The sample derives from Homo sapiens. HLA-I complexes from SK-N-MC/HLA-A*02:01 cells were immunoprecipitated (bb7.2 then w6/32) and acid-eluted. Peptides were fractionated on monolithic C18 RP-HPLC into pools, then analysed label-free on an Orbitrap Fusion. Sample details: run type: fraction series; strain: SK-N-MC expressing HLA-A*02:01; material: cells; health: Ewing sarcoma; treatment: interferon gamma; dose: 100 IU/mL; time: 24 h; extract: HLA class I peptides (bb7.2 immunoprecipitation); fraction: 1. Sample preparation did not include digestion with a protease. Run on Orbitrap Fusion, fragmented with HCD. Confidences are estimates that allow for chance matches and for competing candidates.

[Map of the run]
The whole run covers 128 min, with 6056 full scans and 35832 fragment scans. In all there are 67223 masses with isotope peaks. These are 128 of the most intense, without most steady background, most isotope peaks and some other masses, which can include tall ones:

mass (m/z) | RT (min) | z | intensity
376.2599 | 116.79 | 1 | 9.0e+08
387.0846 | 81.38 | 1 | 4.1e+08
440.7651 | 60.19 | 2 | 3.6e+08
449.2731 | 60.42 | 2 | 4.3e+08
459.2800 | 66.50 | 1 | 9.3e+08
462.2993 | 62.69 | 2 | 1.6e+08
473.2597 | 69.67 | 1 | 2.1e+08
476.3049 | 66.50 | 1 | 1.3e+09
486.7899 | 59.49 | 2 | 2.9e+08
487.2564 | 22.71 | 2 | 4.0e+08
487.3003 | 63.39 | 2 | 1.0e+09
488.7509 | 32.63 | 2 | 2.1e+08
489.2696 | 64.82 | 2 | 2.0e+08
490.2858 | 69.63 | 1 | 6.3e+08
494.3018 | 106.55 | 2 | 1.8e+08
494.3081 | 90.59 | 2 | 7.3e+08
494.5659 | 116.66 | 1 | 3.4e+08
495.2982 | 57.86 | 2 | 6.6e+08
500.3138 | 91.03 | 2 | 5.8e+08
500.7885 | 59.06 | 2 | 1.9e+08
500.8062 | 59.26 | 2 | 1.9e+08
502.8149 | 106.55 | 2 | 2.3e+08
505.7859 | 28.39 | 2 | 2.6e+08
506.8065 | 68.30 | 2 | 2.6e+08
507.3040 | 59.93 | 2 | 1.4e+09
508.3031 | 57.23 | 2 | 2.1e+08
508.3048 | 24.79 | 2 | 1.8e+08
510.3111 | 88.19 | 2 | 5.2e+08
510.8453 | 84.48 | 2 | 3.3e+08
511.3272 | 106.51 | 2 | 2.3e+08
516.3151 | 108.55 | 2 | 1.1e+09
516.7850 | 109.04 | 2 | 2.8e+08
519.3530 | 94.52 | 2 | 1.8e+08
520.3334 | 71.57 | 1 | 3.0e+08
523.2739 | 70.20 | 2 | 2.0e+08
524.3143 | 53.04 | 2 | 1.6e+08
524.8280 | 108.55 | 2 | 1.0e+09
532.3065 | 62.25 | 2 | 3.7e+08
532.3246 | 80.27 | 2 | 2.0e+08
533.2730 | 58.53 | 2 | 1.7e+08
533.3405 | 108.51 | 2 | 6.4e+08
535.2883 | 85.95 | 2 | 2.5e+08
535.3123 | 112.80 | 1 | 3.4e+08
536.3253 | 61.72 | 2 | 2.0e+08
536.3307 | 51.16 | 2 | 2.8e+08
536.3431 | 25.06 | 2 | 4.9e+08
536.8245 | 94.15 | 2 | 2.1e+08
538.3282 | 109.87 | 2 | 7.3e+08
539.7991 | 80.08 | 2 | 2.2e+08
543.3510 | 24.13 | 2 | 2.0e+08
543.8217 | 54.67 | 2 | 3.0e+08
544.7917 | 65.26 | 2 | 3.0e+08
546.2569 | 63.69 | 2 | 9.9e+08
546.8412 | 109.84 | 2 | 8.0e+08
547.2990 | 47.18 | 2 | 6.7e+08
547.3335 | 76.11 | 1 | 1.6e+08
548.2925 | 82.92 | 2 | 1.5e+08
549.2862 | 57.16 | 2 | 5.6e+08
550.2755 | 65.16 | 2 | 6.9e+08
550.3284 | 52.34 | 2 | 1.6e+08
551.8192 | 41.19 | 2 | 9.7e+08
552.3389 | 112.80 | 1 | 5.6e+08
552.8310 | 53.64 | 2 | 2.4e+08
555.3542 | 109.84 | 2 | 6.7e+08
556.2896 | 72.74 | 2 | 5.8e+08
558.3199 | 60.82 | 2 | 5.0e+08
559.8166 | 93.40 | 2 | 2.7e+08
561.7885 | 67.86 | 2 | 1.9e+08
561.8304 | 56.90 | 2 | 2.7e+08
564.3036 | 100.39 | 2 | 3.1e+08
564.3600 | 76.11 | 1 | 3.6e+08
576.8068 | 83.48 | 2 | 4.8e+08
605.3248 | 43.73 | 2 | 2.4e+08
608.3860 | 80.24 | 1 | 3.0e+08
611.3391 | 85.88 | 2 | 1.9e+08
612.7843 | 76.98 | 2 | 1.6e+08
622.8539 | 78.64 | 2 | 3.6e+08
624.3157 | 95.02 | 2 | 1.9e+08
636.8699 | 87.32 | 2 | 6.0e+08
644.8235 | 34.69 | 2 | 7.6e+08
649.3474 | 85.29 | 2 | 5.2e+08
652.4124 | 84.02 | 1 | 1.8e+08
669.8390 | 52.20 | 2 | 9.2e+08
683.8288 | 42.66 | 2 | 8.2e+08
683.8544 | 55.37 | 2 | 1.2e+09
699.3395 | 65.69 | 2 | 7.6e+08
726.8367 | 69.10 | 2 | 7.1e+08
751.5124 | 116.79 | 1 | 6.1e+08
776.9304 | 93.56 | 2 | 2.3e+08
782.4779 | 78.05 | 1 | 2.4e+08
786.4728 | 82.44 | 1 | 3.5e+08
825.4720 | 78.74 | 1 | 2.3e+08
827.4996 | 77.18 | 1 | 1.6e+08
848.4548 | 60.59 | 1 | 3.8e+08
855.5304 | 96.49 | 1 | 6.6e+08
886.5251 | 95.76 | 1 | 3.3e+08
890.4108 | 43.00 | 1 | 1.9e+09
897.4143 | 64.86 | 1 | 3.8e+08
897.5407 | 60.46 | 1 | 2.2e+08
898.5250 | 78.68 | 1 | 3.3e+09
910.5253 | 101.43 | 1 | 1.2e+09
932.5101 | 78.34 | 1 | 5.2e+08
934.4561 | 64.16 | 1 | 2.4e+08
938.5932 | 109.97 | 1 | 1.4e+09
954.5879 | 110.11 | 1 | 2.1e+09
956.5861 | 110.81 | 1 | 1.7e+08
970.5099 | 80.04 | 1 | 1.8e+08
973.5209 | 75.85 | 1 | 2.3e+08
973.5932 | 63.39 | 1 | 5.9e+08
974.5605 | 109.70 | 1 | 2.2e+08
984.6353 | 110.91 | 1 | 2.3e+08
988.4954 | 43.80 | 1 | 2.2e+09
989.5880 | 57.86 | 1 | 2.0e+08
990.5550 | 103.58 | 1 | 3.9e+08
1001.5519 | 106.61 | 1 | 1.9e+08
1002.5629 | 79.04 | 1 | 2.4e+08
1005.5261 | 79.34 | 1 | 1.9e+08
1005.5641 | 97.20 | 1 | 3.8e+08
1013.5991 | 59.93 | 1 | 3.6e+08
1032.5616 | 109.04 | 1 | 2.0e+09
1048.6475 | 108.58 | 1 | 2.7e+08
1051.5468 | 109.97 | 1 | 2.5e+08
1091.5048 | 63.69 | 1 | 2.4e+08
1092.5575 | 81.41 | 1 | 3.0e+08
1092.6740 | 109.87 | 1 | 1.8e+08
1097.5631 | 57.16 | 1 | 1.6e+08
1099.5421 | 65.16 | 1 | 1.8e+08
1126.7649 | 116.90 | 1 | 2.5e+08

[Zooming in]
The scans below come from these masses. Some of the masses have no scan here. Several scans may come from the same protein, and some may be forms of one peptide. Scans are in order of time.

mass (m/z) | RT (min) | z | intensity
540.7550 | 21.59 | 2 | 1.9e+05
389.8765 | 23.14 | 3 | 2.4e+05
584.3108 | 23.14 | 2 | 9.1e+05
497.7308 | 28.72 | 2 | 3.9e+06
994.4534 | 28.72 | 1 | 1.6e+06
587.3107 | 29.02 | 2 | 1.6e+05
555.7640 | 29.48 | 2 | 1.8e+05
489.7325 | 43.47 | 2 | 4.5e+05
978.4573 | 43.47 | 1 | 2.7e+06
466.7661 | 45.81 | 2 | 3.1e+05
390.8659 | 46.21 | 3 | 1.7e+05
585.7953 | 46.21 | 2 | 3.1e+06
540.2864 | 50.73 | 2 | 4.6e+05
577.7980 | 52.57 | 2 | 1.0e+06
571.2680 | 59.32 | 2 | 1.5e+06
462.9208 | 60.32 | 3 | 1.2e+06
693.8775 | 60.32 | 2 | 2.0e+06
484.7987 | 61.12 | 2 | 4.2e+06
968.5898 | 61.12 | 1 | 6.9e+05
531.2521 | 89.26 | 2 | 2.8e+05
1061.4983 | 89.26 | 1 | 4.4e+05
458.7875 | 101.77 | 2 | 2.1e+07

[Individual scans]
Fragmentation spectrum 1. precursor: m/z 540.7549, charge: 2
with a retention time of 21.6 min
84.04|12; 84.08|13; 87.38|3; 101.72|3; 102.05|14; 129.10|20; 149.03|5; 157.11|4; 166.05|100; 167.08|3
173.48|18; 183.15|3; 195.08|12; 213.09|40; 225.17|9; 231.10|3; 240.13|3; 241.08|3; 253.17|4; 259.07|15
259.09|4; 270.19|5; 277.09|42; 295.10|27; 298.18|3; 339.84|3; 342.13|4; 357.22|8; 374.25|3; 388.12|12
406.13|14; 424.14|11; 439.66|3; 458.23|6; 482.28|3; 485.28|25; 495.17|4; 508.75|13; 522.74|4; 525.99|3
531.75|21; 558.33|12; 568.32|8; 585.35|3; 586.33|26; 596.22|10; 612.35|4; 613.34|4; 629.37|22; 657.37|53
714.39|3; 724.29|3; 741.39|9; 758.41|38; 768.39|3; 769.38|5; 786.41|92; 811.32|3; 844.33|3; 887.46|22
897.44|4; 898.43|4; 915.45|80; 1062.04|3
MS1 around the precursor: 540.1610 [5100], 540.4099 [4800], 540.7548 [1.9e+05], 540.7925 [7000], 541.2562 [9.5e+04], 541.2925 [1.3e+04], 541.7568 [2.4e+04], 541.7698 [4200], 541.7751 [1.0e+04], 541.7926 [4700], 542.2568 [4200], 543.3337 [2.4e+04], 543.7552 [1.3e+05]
What each peak is: y1 +M[+15.9949] = 166.05; y2 +E = 295.10; y3 +E = 424.14; y4 +A = 495.17; y5 +T = 596.22; y6 +Q = 724.29; y7 +S = 811.32; b2 +RL = 270.19; b3 +S = 357.22; b4 +Q = 485.28; b5 +T = 586.33; b6 +A = 657.37; b7 +E = 786.41; b8 +E = 915.45; b8(2+) = 458.23; y2-CH4SO = 231.10; y2-H2O = 277.09; y3-H2O = 406.13; b2-NH3 = 253.17; b5-H2O = 568.32; b7-H2O = 768.39; b7-NH3 = 769.38; b8-H2O = 897.44; b8-NH3 = 898.43; a5 = 558.33; a6 = 629.37; a7 = 758.41; a8 = 887.46; p-CH4SO(2+) = 508.75; p-H2O(2+) = 531.75; imm(E-H2O) = 84.04; imm(E) = 102.05
Potential peptides:
  RLSQTAEEM[+15.9949], 0.99

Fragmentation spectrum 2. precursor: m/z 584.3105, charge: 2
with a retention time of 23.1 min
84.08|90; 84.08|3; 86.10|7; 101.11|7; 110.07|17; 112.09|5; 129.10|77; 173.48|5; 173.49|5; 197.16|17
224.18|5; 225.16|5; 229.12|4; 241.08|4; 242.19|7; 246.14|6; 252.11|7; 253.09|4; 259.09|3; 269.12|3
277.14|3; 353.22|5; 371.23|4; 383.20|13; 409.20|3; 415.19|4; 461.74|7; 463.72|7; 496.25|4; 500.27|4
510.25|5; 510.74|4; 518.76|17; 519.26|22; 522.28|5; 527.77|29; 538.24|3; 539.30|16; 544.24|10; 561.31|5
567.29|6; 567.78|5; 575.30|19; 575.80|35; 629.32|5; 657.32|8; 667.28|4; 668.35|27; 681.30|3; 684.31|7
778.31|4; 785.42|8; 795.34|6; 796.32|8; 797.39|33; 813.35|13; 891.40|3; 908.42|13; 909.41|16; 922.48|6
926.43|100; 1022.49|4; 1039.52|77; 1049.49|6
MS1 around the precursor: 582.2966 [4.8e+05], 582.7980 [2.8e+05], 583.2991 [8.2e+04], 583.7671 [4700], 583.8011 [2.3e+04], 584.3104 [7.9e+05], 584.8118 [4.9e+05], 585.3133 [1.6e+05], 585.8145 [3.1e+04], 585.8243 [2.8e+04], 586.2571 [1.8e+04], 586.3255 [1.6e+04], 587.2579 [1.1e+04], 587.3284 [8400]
What each peak is: y2 +NL = 246.14; y3 +H = 383.20; y4 +R = 539.30; y5 +E = 668.35; y6 +E = 797.39; y7 +E = 926.43; y7(2+) = 463.72; y8 +L = 1039.52; b2 +KL = 242.19; b3 +E = 371.23; b4 +E = 500.27; b5 +E = 629.32; b6 +R = 785.42; b7 +H = 922.48; b7(2+) = 461.74; b8(2+) +N = 518.76; y2-NH3 = 229.12; y4-NH3 = 522.28; y7-H2O = 908.42; y7-NH3 = 909.41; y8-NH3 = 1022.49; b2-H2O = 224.18; b2-NH3 = 225.16; b3-H2O = 353.22; b8-NH3(2+) = 510.25; a1 = 101.11; p-H2O(2+) = 575.30; p-NH3(2+) = 575.80; int EE-H2O = 241.08; int HN = 252.11; int EE = 259.09; int EER = 415.19; int EEER = 544.24; imm(K-NH3) = 84.08; imm(L/I) = 86.10; imm(H) = 110.07; imm(R-NH3) = 112.09
Potential peptides:
  KLEEERHNL, 0.99

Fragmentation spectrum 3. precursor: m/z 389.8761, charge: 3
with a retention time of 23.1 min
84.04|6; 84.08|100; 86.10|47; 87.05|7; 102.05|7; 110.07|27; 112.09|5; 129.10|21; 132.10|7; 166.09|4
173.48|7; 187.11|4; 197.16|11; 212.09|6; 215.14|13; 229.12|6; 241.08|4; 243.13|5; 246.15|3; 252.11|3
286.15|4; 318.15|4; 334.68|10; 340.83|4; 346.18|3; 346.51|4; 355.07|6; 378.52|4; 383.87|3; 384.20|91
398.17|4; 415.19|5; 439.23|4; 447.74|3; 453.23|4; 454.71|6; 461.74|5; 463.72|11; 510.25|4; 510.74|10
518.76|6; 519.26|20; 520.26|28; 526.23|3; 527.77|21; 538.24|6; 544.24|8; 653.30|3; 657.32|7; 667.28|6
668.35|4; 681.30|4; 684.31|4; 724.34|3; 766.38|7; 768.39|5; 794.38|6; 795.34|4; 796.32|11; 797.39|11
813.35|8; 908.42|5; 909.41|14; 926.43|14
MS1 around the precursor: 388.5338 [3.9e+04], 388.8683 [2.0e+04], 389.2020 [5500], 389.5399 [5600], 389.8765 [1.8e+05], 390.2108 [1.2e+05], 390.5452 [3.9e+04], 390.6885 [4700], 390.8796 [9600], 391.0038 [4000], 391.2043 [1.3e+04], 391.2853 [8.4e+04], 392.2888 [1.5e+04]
The same neutral mass as scan 2, in a different charge state and at about the same time. The peaks in common include scan 2's b7(2+), b8(2+), y2, y5, y6, y7 and y7(2+).
What each peak is: y1 +L = 132.10; y2 +N = 246.15; y5 +ERH = 668.35; y5(2+) = 334.68; y6 +E = 797.39; y7 +E = 926.43; y7(2+) = 463.72; y8(2+) +L = 520.26; b7(2+) = 461.74; b8(2+) +N = 518.76; y2-NH3 = 229.12; y7-H2O = 908.42; y7-NH3 = 909.41; y7-H2O(2+) = 454.71; b6-NH3 = 768.39; b7-NH3(2+) = 453.23; b8-NH3(2+) = 510.25; p-H2O(3+) = 383.87; p-NH3(3+) = 384.20; int LE-CO = 215.14; int LE = 243.13; int HN = 252.11; int ER = 286.15; int EER = 415.19; int EEER = 544.24; imm(E-H2O) = 84.04; imm(K-NH3) = 84.08; imm(L/I) = 86.10; imm(N) = 87.05; imm(E) = 102.05; imm(H) = 110.07; imm(R-NH3) = 112.09
Potential peptides:
  KLEEERHNL, 0.99

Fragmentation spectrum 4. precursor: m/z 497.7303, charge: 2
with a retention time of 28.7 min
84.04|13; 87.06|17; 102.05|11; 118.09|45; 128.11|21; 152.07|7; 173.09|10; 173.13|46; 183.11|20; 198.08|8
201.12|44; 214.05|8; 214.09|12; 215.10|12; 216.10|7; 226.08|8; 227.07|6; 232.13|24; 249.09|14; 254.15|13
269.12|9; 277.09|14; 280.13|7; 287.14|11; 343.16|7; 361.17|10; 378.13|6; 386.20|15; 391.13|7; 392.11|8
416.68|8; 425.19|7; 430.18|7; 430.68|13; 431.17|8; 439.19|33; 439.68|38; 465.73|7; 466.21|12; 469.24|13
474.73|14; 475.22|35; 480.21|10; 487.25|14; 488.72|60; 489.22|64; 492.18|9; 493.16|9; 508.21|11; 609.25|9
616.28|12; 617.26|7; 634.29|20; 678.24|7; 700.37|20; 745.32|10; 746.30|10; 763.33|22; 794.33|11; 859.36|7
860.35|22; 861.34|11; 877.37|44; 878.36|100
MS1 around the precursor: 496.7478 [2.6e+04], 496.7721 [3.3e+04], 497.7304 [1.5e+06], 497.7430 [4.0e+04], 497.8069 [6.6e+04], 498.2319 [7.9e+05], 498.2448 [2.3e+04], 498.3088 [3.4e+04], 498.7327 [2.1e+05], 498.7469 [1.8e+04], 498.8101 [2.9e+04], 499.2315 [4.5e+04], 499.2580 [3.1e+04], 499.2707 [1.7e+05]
What each peak is: y1 +V = 118.09; y2 +N = 232.13; y3 +E = 361.17; y4 +M[+15.9949] = 508.21; y5 +T = 609.25; y7 +AN = 794.33; b2 +VT = 201.12; b4 +AN = 386.20; b5 +T = 487.25; b6 +M[+15.9949] = 634.29; b7 +E = 763.33; b8 +N = 877.37; y2-NH3 = 215.10; y3-H2O = 343.16; y8-NH3 = 878.36; b2-H2O = 183.11; b3-H2O = 254.15; b5-H2O = 469.24; b6-H2O = 616.28; b6-NH3 = 617.26; b7-H2O = 745.32; b7-NH3 = 746.30; b8-H2O = 859.36; b8-NH3 = 860.35; a2 = 173.13; p-CH4SO(2+) = 465.73; p-H2O(2+) = 488.72; p-NH3(2+) = 489.22; int TA = 173.09; int NT = 216.10; int TM[+15.9949] = 249.09; int TAN-H2O = 269.12; int M[+15.9949]E = 277.09; int TAN = 287.14; int TM[+15.9949]E = 378.13; int M[+15.9949]EN = 391.13; int NTM[+15.9949]E = 492.18; imm(E-H2O) = 84.04; imm(N) = 87.06; imm(E) = 102.05
Potential peptides:
  VTANTM[+15.9949]ENV, 0.99

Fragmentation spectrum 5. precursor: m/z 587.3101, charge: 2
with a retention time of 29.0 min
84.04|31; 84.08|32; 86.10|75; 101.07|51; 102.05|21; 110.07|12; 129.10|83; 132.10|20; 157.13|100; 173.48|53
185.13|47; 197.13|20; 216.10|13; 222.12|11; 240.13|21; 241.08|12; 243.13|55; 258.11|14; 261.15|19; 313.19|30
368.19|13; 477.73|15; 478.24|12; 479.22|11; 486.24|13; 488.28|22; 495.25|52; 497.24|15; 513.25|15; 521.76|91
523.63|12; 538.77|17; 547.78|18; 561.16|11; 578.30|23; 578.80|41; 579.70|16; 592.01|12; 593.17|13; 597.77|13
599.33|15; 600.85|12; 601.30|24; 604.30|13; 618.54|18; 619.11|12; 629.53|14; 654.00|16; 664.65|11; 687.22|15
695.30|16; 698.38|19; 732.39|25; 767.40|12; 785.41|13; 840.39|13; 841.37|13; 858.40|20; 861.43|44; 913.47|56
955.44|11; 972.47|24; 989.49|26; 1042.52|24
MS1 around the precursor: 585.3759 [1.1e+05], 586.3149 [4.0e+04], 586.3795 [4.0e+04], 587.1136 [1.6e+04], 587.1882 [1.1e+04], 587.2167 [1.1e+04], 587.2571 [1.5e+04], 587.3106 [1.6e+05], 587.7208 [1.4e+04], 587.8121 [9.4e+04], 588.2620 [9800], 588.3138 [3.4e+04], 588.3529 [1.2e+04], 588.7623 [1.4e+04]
What each peak is: y1 +L = 132.10; y2 +E = 261.15; y5 +QSQ = 604.30; y6 +K = 732.39; y7 +E = 861.43; y8 +Q = 989.49; y8(2+) = 495.25; b2 +AL = 185.13; b3 +Q = 313.19; b6 +EKQ = 698.38; b7 +S = 785.41; b8 +Q = 913.47; b9 +E = 1042.52; b9(2+) = 521.76; y2-H2O = 243.13; y8-NH3 = 972.47; y8-H2O(2+) = 486.24; b7-H2O = 767.40; b9-NH3(2+) = 513.25; a2 = 157.13; p-H2O(2+) = 578.30; p-NH3(2+) = 578.80; int QS = 216.10; int QE = 258.11; imm(E-H2O) = 84.04; imm(K-NH3) = 84.08; imm(L/I) = 86.10; imm(Q) = 101.07; imm(E) = 102.05
Potential peptides:
  ALQEKQSQEL, 0.99

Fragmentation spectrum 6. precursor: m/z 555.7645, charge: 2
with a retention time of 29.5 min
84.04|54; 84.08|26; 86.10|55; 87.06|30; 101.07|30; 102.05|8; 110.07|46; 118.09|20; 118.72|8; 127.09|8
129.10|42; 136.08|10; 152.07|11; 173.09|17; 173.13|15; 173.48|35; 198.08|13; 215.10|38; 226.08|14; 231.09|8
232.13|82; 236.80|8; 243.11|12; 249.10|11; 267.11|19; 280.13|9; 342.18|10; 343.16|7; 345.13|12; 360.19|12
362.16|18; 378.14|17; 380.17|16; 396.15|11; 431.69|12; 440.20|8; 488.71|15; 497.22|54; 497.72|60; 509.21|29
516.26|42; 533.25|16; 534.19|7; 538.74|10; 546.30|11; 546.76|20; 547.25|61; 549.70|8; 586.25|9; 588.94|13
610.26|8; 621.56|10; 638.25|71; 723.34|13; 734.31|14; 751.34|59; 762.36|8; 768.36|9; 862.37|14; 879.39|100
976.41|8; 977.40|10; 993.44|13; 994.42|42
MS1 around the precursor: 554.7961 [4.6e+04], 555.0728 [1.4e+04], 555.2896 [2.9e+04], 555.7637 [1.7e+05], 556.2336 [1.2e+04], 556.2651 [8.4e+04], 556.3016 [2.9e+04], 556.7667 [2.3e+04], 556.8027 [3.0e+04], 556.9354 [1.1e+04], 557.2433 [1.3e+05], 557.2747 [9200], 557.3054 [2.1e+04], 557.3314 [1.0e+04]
What each peak is: y1 +V = 118.09; y2 +N = 232.13; y3 +Q = 360.19; b2 +NQ = 243.11; b3 +H = 380.17; b4 +E = 509.21; b5 +E = 638.25; b6 +L = 751.34; b7 +Q = 879.39; b7(2+) = 440.20; b8 +N = 993.44; b8(2+) = 497.22; y2-NH3 = 215.10; y3-H2O = 342.18; y3-NH3 = 343.16; b2-NH3 = 226.08; b3-H2O = 362.16; b6-NH3 = 734.31; b7-NH3 = 862.37; b7-NH3(2+) = 431.69; b8-NH3 = 976.41; b8-NH3(2+) = 488.71; a1 = 87.06; a5 = 610.26; a6 = 723.34; p-H2O(2+) = 546.76; p-NH3(2+) = 547.25; int HE-H2O = 249.10; int HE = 267.11; int HEE-H2O = 378.14; int HEE = 396.15; imm(E-H2O) = 84.04; imm(L/I) = 86.10; imm(Q) = 101.07; imm(E) = 102.05; imm(H) = 110.07
Potential peptides:
  NQHEELQNV, 0.99

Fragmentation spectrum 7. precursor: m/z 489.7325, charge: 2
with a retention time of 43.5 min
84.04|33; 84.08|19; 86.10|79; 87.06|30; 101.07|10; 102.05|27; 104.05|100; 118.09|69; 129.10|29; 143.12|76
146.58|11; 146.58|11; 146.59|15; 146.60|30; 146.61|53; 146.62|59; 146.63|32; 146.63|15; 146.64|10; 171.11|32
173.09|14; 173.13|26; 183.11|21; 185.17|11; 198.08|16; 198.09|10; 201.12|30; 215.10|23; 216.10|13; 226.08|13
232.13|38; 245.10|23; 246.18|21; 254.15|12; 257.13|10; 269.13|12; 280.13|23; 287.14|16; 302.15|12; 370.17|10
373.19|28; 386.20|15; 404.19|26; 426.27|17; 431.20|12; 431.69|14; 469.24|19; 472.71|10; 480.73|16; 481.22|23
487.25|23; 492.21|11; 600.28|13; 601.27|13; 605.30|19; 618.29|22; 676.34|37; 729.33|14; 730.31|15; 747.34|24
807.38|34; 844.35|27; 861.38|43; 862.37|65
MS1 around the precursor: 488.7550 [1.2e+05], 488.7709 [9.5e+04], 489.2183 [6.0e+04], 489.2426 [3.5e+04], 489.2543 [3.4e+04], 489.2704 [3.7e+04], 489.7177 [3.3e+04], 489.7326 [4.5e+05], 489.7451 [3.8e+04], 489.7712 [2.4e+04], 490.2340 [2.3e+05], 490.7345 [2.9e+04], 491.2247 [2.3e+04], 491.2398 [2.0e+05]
Against scan 4, this peptide measures about 16.00 Da lighter. Recurring here: that scan's b2, b4, b5, y1 and y2. Moved by the same mass: that scan's b6 to 618.29, b7 to 747.34, b8 to 861.38, y4 to 492.21.
What each peak is: y1 +V = 118.09; y2 +N = 232.13; y4 +ME = 492.21; b2 +VT = 201.12; b4 +AN = 386.20; b5 +T = 487.25; b6 +M = 618.29; b7 +E = 747.34; b8 +N = 861.38; y2-NH3 = 215.10; y8-NH3 = 862.37; b2-H2O = 183.11; b3-H2O = 254.15; b5-H2O = 469.24; b6-H2O = 600.28; b6-NH3 = 601.27; b7-H2O = 729.33; b7-NH3 = 730.31; b8-NH3 = 844.35; a2 = 173.13; p-H2O(2+) = 480.73; p-NH3(2+) = 481.22; int TA = 173.09; int NT-H2O = 198.09; int NT = 216.10; int TAN-H2O = 269.13; int TAN = 287.14; imm(E-H2O) = 84.04; imm(N) = 87.06; imm(E) = 102.05; imm(M) = 104.05
Potential peptides:
  VTANTMENV, 0.99
Probable co-eluting peptide: GLMADPM[+15.9949]KV (2+), giving b2 = 171.11; y2 = 246.18; b3 = 302.15; b4 = 373.19; y5 = 605.30; y6 = 676.34; y7 = 807.38

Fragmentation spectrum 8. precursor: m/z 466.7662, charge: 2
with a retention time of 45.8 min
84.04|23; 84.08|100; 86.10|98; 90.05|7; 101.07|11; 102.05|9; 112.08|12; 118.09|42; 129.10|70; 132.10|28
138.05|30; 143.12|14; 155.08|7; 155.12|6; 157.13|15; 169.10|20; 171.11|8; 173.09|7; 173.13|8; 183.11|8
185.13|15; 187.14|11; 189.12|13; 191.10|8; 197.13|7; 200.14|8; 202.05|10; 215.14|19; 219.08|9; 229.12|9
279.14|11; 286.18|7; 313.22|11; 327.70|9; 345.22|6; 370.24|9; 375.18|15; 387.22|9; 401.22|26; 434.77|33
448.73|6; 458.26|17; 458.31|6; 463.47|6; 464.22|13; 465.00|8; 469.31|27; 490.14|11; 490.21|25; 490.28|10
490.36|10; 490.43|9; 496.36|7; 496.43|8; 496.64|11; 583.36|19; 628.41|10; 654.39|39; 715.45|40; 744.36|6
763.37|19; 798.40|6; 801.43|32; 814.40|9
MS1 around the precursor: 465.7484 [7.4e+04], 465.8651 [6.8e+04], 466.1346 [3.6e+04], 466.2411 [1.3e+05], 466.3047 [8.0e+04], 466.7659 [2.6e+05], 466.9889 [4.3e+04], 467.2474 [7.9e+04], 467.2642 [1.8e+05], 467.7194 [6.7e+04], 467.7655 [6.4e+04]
What each peak is: y1 +L = 132.10; y2 +M[+15.9949] = 279.14; y4 +NA = 464.22; b2 +KA = 200.14; b3 +L = 313.22; b4 +G = 370.24; b5 +V = 469.31; b6 +N = 583.36; b7 +A = 654.39; b7(2+) = 327.70; b8 +M[+15.9949] = 801.43; b8(2+) = 401.22; y2-CH4SO = 215.14; y3-CH4SO = 286.18; b2-NH3 = 183.11; p-CH4SO(2+) = 434.77; p-NH3(2+) = 458.26; imm(K-NH3) = 84.08; imm(L/I) = 86.10
Potential peptides:
  KALGVNAM[+15.9949]L, 0.99

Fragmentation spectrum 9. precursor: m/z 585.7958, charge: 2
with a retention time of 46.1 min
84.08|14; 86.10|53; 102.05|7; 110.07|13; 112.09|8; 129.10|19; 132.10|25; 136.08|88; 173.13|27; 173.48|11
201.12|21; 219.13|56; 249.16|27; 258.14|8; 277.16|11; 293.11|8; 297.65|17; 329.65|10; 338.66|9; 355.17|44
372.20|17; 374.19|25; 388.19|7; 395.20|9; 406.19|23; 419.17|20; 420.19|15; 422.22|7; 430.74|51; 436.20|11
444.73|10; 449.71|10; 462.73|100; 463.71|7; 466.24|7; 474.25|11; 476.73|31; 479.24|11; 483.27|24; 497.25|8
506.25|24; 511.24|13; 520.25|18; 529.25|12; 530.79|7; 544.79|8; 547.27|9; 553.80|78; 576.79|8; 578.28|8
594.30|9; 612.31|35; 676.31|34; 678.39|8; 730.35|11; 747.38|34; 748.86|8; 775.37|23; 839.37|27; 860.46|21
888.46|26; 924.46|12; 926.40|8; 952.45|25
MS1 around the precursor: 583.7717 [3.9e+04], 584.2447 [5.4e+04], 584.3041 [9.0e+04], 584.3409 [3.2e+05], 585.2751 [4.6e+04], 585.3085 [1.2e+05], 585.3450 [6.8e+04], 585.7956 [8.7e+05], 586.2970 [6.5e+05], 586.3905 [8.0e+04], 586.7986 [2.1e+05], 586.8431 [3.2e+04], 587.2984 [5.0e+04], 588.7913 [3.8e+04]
What each peak is: y1 +L = 132.10; y2 +S = 219.13; b3 +RM[+15.9949]D = 419.17; b4 +K = 547.27; b5 +E = 676.31; b5(2+) = 338.66; b6 +Y = 839.37; b6(2+) = 420.19; b7 +L = 952.45; b7(2+) = 476.73; b8(2+) +S = 520.25; y2-H2O = 201.12; b3-CH4SO = 355.17; b4-CH4SO = 483.27; b4-H2O = 529.25; b5-CH4SO = 612.31; b5-H2O(2+) = 329.65; b6-CH4SO = 775.37; b7-CH4SO = 888.46; b8-H2O(2+) = 511.24; a7 = 924.46; p-CH4SO(2+) = 553.80; p-H2O(2+) = 576.79; imm(K-NH3) = 84.08; imm(L/I) = 86.10; imm(E) = 102.05; imm(R-NH3) = 112.09; imm(Y) = 136.08
Potential peptides:
  RM[+15.9949]DKEYLSL, 0.99

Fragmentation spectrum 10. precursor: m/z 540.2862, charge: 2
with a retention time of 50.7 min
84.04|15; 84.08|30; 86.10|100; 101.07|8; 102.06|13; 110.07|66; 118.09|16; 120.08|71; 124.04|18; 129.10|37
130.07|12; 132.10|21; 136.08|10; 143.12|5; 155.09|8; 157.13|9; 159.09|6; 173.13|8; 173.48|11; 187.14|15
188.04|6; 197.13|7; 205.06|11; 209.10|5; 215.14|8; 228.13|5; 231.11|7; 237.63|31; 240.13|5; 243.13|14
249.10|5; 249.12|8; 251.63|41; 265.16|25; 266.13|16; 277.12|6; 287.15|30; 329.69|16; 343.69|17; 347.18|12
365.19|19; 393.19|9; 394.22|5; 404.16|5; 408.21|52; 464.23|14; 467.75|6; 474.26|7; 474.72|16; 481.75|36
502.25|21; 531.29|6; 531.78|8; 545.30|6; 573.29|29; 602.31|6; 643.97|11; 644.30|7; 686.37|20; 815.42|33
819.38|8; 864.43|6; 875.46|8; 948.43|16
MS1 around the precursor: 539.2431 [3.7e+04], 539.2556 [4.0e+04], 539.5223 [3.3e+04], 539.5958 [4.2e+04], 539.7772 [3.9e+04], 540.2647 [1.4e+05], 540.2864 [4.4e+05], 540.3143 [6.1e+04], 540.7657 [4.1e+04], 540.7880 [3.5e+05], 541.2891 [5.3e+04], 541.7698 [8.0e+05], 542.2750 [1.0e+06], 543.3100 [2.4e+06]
What each peak is: y1 +V = 118.09; y2 +F = 265.16; b2 +HQ = 266.13; b3 +V = 365.19; b4 +H = 502.25; b4(2+) = 251.63; b5 +A = 573.29; b5(2+) = 287.15; b6 +I = 686.37; b6(2+) = 343.69; b7 +E = 815.42; b7(2+) = 408.21; b8(2+) +F = 481.75; b2-NH3 = 249.10; b3-H2O = 347.18; a4 = 474.26; a5 = 545.30; p-NH3(2+) = 531.78; int HA = 209.10; int IE-CO = 215.14; int QV = 228.13; int IE = 243.13; int EF-CO = 249.12; int EF = 277.12; imm(E-H2O) = 84.04; imm(L/I) = 86.10; imm(Q) = 101.07; imm(E) = 102.06; imm(H) = 110.07; imm(F) = 120.08
Potential peptides:
  HQVHAIEFV, 0.99

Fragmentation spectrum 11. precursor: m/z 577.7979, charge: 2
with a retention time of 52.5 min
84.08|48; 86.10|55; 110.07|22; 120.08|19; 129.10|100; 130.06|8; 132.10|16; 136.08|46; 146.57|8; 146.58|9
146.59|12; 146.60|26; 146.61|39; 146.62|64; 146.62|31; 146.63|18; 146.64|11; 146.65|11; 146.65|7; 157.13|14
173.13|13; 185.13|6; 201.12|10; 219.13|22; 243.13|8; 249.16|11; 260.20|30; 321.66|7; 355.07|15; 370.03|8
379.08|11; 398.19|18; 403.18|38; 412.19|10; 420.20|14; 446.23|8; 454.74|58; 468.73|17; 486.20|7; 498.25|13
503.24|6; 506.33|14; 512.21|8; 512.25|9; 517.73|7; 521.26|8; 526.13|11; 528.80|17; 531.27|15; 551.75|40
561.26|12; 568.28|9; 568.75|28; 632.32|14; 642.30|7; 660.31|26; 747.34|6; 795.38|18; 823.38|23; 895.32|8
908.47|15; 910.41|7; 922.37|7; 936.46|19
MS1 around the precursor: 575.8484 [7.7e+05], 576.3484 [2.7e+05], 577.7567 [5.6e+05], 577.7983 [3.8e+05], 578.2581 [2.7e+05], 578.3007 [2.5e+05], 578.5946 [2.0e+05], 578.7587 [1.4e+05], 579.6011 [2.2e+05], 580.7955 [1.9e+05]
Relative to scan 9, this peptide measures about 16.00 Da lighter. The peaks in common include that scan's y1 and y2. Moved by the same mass, divided by the ion's charge: scan 9's b3 to 403.18, b4 to 531.27, b5 to 660.31, b6 to 823.38, b6(2+) to 412.19.
What each peak is: y1 +L = 132.10; y2 +S = 219.13; b3 +RMD = 403.18; b4 +K = 531.27; b5 +E = 660.31; b6 +Y = 823.38; b6(2+) = 412.19; b7 +L = 936.46; b7(2+) = 468.73; b8(2+) +S = 512.25; y2-H2O = 201.12; b5-H2O = 642.30; b5-H2O(2+) = 321.66; b8-H2O(2+) = 503.24; a5 = 632.32; a6 = 795.38; a7 = 908.47; imm(K-NH3) = 84.08; imm(L/I) = 86.10; imm(Y) = 136.08
Potential peptides:
  RMDKEYLSL, 0.99

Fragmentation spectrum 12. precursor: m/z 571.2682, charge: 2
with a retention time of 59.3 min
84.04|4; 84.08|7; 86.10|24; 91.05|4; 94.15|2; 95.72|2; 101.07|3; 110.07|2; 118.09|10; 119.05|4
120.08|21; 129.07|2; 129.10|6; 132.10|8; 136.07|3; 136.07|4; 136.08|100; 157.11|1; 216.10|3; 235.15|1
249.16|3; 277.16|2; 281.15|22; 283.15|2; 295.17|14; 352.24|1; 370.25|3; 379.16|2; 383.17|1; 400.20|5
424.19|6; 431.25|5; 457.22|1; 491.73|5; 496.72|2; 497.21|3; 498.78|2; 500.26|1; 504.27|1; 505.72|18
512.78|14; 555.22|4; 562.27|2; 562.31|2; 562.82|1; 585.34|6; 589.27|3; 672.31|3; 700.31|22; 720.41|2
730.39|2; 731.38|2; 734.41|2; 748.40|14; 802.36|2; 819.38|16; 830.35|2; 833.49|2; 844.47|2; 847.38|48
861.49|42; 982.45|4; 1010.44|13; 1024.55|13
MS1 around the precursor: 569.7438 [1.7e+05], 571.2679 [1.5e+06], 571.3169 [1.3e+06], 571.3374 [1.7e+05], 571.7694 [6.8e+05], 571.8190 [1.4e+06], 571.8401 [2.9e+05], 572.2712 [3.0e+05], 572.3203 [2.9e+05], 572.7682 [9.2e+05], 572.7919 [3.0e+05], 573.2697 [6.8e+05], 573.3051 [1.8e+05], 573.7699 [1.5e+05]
What each peak is: y1 +I = 132.10; y2 +Y = 295.17; b3 +RQD = 400.20; b4 +G = 457.22; b6 +DQ = 700.31; b7 +F = 847.38; b7(2+) = 424.19; b8 +Y = 1010.44; b8(2+) = 505.72; y2-H2O = 277.16; b3-NH3 = 383.17; b5-NH3 = 555.22; b7-NH3 = 830.35; b8-H2O(2+) = 496.72; b8-NH3(2+) = 497.21; a6 = 672.31; a7 = 819.38; a8 = 982.45; p-H2O(2+) = 562.27; imm(Q-NH3) = 84.04; imm(L/I) = 86.10; imm(Q) = 101.07; imm(F) = 120.08; imm(Y) = 136.08
Potential peptides:
  RQDGDQFYI, 0.99
Probable co-eluting peptide: KLQSQYLYV (2+), giving y1 = 118.09; y2 = 281.15; b3 = 370.25; b5 = 585.34; b6 = 748.40; b7 = 861.49; b8 = 1024.55

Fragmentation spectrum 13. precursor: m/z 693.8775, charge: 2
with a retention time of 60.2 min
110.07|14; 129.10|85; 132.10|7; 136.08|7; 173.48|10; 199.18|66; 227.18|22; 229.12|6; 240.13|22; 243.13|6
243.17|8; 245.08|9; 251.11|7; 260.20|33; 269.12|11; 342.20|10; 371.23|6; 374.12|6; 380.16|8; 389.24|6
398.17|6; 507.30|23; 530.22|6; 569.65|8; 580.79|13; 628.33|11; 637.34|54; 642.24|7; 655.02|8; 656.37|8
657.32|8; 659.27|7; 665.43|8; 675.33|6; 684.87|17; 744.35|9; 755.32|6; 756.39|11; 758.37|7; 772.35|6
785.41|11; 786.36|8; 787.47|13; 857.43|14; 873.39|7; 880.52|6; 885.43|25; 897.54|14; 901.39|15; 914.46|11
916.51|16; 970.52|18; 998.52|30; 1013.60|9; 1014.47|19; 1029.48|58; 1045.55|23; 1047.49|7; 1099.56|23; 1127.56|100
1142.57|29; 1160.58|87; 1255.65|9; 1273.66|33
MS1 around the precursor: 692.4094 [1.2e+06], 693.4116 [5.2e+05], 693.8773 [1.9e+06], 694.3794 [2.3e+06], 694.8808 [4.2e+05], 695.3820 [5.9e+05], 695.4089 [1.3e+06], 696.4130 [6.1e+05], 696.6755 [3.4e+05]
What each peak is: y1 +L = 132.10; y2 +K = 260.20; y3 +E = 389.24; y6 +REL = 787.47; y7 +E = 916.51; y8 +E = 1045.55; y9 +D = 1160.58; y9(2+) = 580.79; y10 +L = 1273.66; y10(2+) = 637.34; b2 +IL = 227.18; b3 +D = 342.20; b6 +EER = 756.39; b7 +E = 885.43; b8 +L = 998.52; b9 +E = 1127.56; b10 +K = 1255.65; b10(2+) = 628.33; y2-NH3 = 243.17; y3-H2O = 371.23; y9-H2O = 1142.57; a2 = 199.18; a7 = 857.43; a8 = 970.52; a9 = 1099.56; p-H2O(2+) = 684.87; int LD = 229.12; int EL = 243.13; int DE = 245.08; int DEE = 374.12; int DEER = 530.22
Potential peptides:
  ILDEERELEKL, 0.99

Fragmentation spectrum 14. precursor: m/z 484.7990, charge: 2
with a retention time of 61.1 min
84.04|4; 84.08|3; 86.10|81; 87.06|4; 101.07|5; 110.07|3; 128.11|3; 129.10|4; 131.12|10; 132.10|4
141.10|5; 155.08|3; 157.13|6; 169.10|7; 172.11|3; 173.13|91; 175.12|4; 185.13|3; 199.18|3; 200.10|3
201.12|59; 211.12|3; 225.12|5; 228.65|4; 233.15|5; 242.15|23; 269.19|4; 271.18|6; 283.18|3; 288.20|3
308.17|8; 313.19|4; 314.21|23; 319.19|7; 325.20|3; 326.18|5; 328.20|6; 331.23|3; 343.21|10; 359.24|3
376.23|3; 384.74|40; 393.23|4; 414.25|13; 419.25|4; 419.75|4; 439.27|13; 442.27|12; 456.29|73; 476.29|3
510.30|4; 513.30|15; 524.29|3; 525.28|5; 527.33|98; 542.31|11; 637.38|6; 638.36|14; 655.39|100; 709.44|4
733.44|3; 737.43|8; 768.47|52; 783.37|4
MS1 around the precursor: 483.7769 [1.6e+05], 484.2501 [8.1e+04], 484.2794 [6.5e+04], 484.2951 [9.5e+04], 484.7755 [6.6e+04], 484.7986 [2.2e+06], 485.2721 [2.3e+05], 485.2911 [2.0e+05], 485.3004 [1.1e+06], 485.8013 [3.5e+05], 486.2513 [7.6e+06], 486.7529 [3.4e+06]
What each peak is: y1 +L = 132.10; y2 +R = 288.20; y3 +A = 359.24; y4 +P = 456.29; y4(2+) = 228.65; y5 +A = 527.33; y6 +Q = 655.39; y6(2+) = 328.20; y7 +L = 768.47; y7(2+) = 384.74; b2 +SL = 201.12; b3 +L = 314.21; b4 +Q = 442.27; b5 +A = 513.30; b8(2+) +PAR = 419.25; y2-NH3 = 271.18; y4-NH3 = 439.27; y5-NH3 = 510.30; y6-NH3 = 638.36; y7-NH3(2+) = 376.23; a2 = 173.13; p-NH3(2+) = 476.29; int AP-CO = 141.10; int AP = 169.10; int QA-CO = 172.11; int QA = 200.10; int LQ = 242.15; int LQA = 313.19; int PAR = 325.20; imm(Q-NH3) = 84.04; imm(L/I) = 86.10; imm(Q) = 101.07
Potential peptides:
  SLLQAPARL, 0.99

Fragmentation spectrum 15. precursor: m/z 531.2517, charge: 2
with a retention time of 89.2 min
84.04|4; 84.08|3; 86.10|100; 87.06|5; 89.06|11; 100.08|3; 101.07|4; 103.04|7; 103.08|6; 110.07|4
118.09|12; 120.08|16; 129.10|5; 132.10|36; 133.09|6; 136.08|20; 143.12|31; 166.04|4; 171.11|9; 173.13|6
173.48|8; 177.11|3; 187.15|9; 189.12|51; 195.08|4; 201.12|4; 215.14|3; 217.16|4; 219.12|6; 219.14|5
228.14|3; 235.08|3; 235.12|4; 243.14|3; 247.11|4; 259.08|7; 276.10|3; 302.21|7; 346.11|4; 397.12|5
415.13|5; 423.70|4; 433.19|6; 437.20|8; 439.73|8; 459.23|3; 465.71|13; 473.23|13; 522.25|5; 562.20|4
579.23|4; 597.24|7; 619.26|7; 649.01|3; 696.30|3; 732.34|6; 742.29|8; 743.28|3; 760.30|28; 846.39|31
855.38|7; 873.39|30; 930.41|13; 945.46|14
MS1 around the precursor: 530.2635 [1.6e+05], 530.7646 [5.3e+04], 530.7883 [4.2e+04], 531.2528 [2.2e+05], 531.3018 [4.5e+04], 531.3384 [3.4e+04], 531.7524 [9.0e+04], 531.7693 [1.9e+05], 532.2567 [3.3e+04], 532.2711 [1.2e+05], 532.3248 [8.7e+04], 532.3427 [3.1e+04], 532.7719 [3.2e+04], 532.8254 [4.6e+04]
What each peak is: y1 +L = 132.10; y2 +G = 189.12; y3 +I = 302.21; b2 +QM[+15.9949] = 276.10; b5 +SSF = 597.24; b6 +Y = 760.30; b7 +I = 873.39; b8 +G = 930.41; y2-H2O = 171.11; b2-NH3 = 259.08; b3-NH3 = 346.11; b5-H2O = 579.23; b6-CH4SO = 696.30; b6-H2O = 742.29; b6-NH3 = 743.28; b7-H2O = 855.38; a1 = 101.07; p-H2O(2+) = 522.25; int M[+15.9949]S = 235.08; imm(Q-NH3) = 84.04; imm(L/I) = 86.10; imm(F) = 120.08; imm(Y) = 136.08
Potential peptides:
  QM[+15.9949]SSFYIGL, 0.99
Probable co-eluting peptide: M[+15.9949]VWEGLNVV (2+), giving y1 = 118.09; y2 = 217.16; b2 = 247.11; b3 = 433.19; b5 = 619.26; b6 = 732.34; b7 = 846.39; b8 = 945.46

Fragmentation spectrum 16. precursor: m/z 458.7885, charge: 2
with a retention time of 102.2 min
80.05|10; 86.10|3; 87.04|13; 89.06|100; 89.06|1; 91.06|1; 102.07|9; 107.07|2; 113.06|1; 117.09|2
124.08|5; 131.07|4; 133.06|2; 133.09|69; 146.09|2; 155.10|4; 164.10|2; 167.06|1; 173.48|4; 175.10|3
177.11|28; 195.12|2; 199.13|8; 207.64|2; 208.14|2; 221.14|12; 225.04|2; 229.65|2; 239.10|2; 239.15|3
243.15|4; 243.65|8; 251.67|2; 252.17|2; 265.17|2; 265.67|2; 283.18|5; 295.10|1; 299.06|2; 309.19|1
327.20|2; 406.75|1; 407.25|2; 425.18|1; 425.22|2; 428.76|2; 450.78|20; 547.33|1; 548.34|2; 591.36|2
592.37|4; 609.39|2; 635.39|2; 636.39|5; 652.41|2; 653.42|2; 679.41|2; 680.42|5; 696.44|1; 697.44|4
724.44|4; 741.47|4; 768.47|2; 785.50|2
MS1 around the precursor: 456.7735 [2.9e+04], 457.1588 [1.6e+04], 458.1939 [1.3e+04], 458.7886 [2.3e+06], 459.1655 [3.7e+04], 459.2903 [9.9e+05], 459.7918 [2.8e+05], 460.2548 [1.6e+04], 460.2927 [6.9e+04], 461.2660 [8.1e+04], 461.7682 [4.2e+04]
What each peak is: no assignments
Potential peptides: no reliable match

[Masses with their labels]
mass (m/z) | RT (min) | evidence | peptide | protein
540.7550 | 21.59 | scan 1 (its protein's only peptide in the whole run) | RLSQTAEEM[+15.9949] | TAF5L (rests on one peptide)
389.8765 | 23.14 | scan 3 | KLEEERHNL | SF1
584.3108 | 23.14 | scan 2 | KLEEERHNL | SF1
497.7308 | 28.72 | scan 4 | VTANTM[+15.9949]ENV | SF1
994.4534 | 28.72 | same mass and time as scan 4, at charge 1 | VTANTM[+15.9949]ENV | SF1
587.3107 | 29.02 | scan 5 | ALQEKQSQEL | ZMIZ2
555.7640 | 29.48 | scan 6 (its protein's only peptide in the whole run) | NQHEELQNV | ATL1 (or a close relative) (rests on one peptide)
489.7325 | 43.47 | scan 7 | VTANTMENV | SF1
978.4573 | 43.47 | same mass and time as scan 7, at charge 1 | VTANTMENV | SF1
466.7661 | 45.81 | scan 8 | KALGVNAM[+15.9949]L | CRABP1
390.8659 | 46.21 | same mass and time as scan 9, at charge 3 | RM[+15.9949]DKEYLSL | SF1
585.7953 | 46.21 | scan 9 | RM[+15.9949]DKEYLSL | SF1
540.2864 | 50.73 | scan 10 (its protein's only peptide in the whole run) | HQVHAIEFV | TRIM23 (rests on one peptide)
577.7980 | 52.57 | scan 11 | RMDKEYLSL | SF1
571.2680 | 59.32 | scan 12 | RQDGDQFYI | CRABP1
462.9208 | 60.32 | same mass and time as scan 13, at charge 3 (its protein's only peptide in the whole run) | ILDEERELEKL | PTTG1 (or a close relative) (rests on one peptide)
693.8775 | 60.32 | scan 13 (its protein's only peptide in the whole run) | ILDEERELEKL | PTTG1 (or a close relative) (rests on one peptide)
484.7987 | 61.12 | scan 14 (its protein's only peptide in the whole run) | SLLQAPARL | REXO1 (rests on one peptide)
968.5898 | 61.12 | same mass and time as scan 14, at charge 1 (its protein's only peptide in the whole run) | SLLQAPARL | REXO1 (rests on one peptide)
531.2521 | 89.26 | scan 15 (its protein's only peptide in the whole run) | QM[+15.9949]SSFYIGL | ABHD17A (or a close relative) (rests on one peptide)
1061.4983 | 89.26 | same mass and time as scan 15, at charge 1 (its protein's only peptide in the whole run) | QM[+15.9949]SSFYIGL | ABHD17A (or a close relative) (rests on one peptide)
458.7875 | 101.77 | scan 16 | probably an ethoxylated polymer, one of a series with steps of C2H4O | -

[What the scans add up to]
- Scans 2, 3, 4, 7, 9 and 11: 3 peptides of Splicing factor 1 (SF1, Q15637). These scans cover residues 104-112, 207-215 and 308-316 of its 639 residues.
- Scans 8 and 12: 2 peptides of Cellular retinoic acid-binding protein 1 (CRABP1, P29762). These scans cover residues 21-29 and 45-53 of its 137 residues.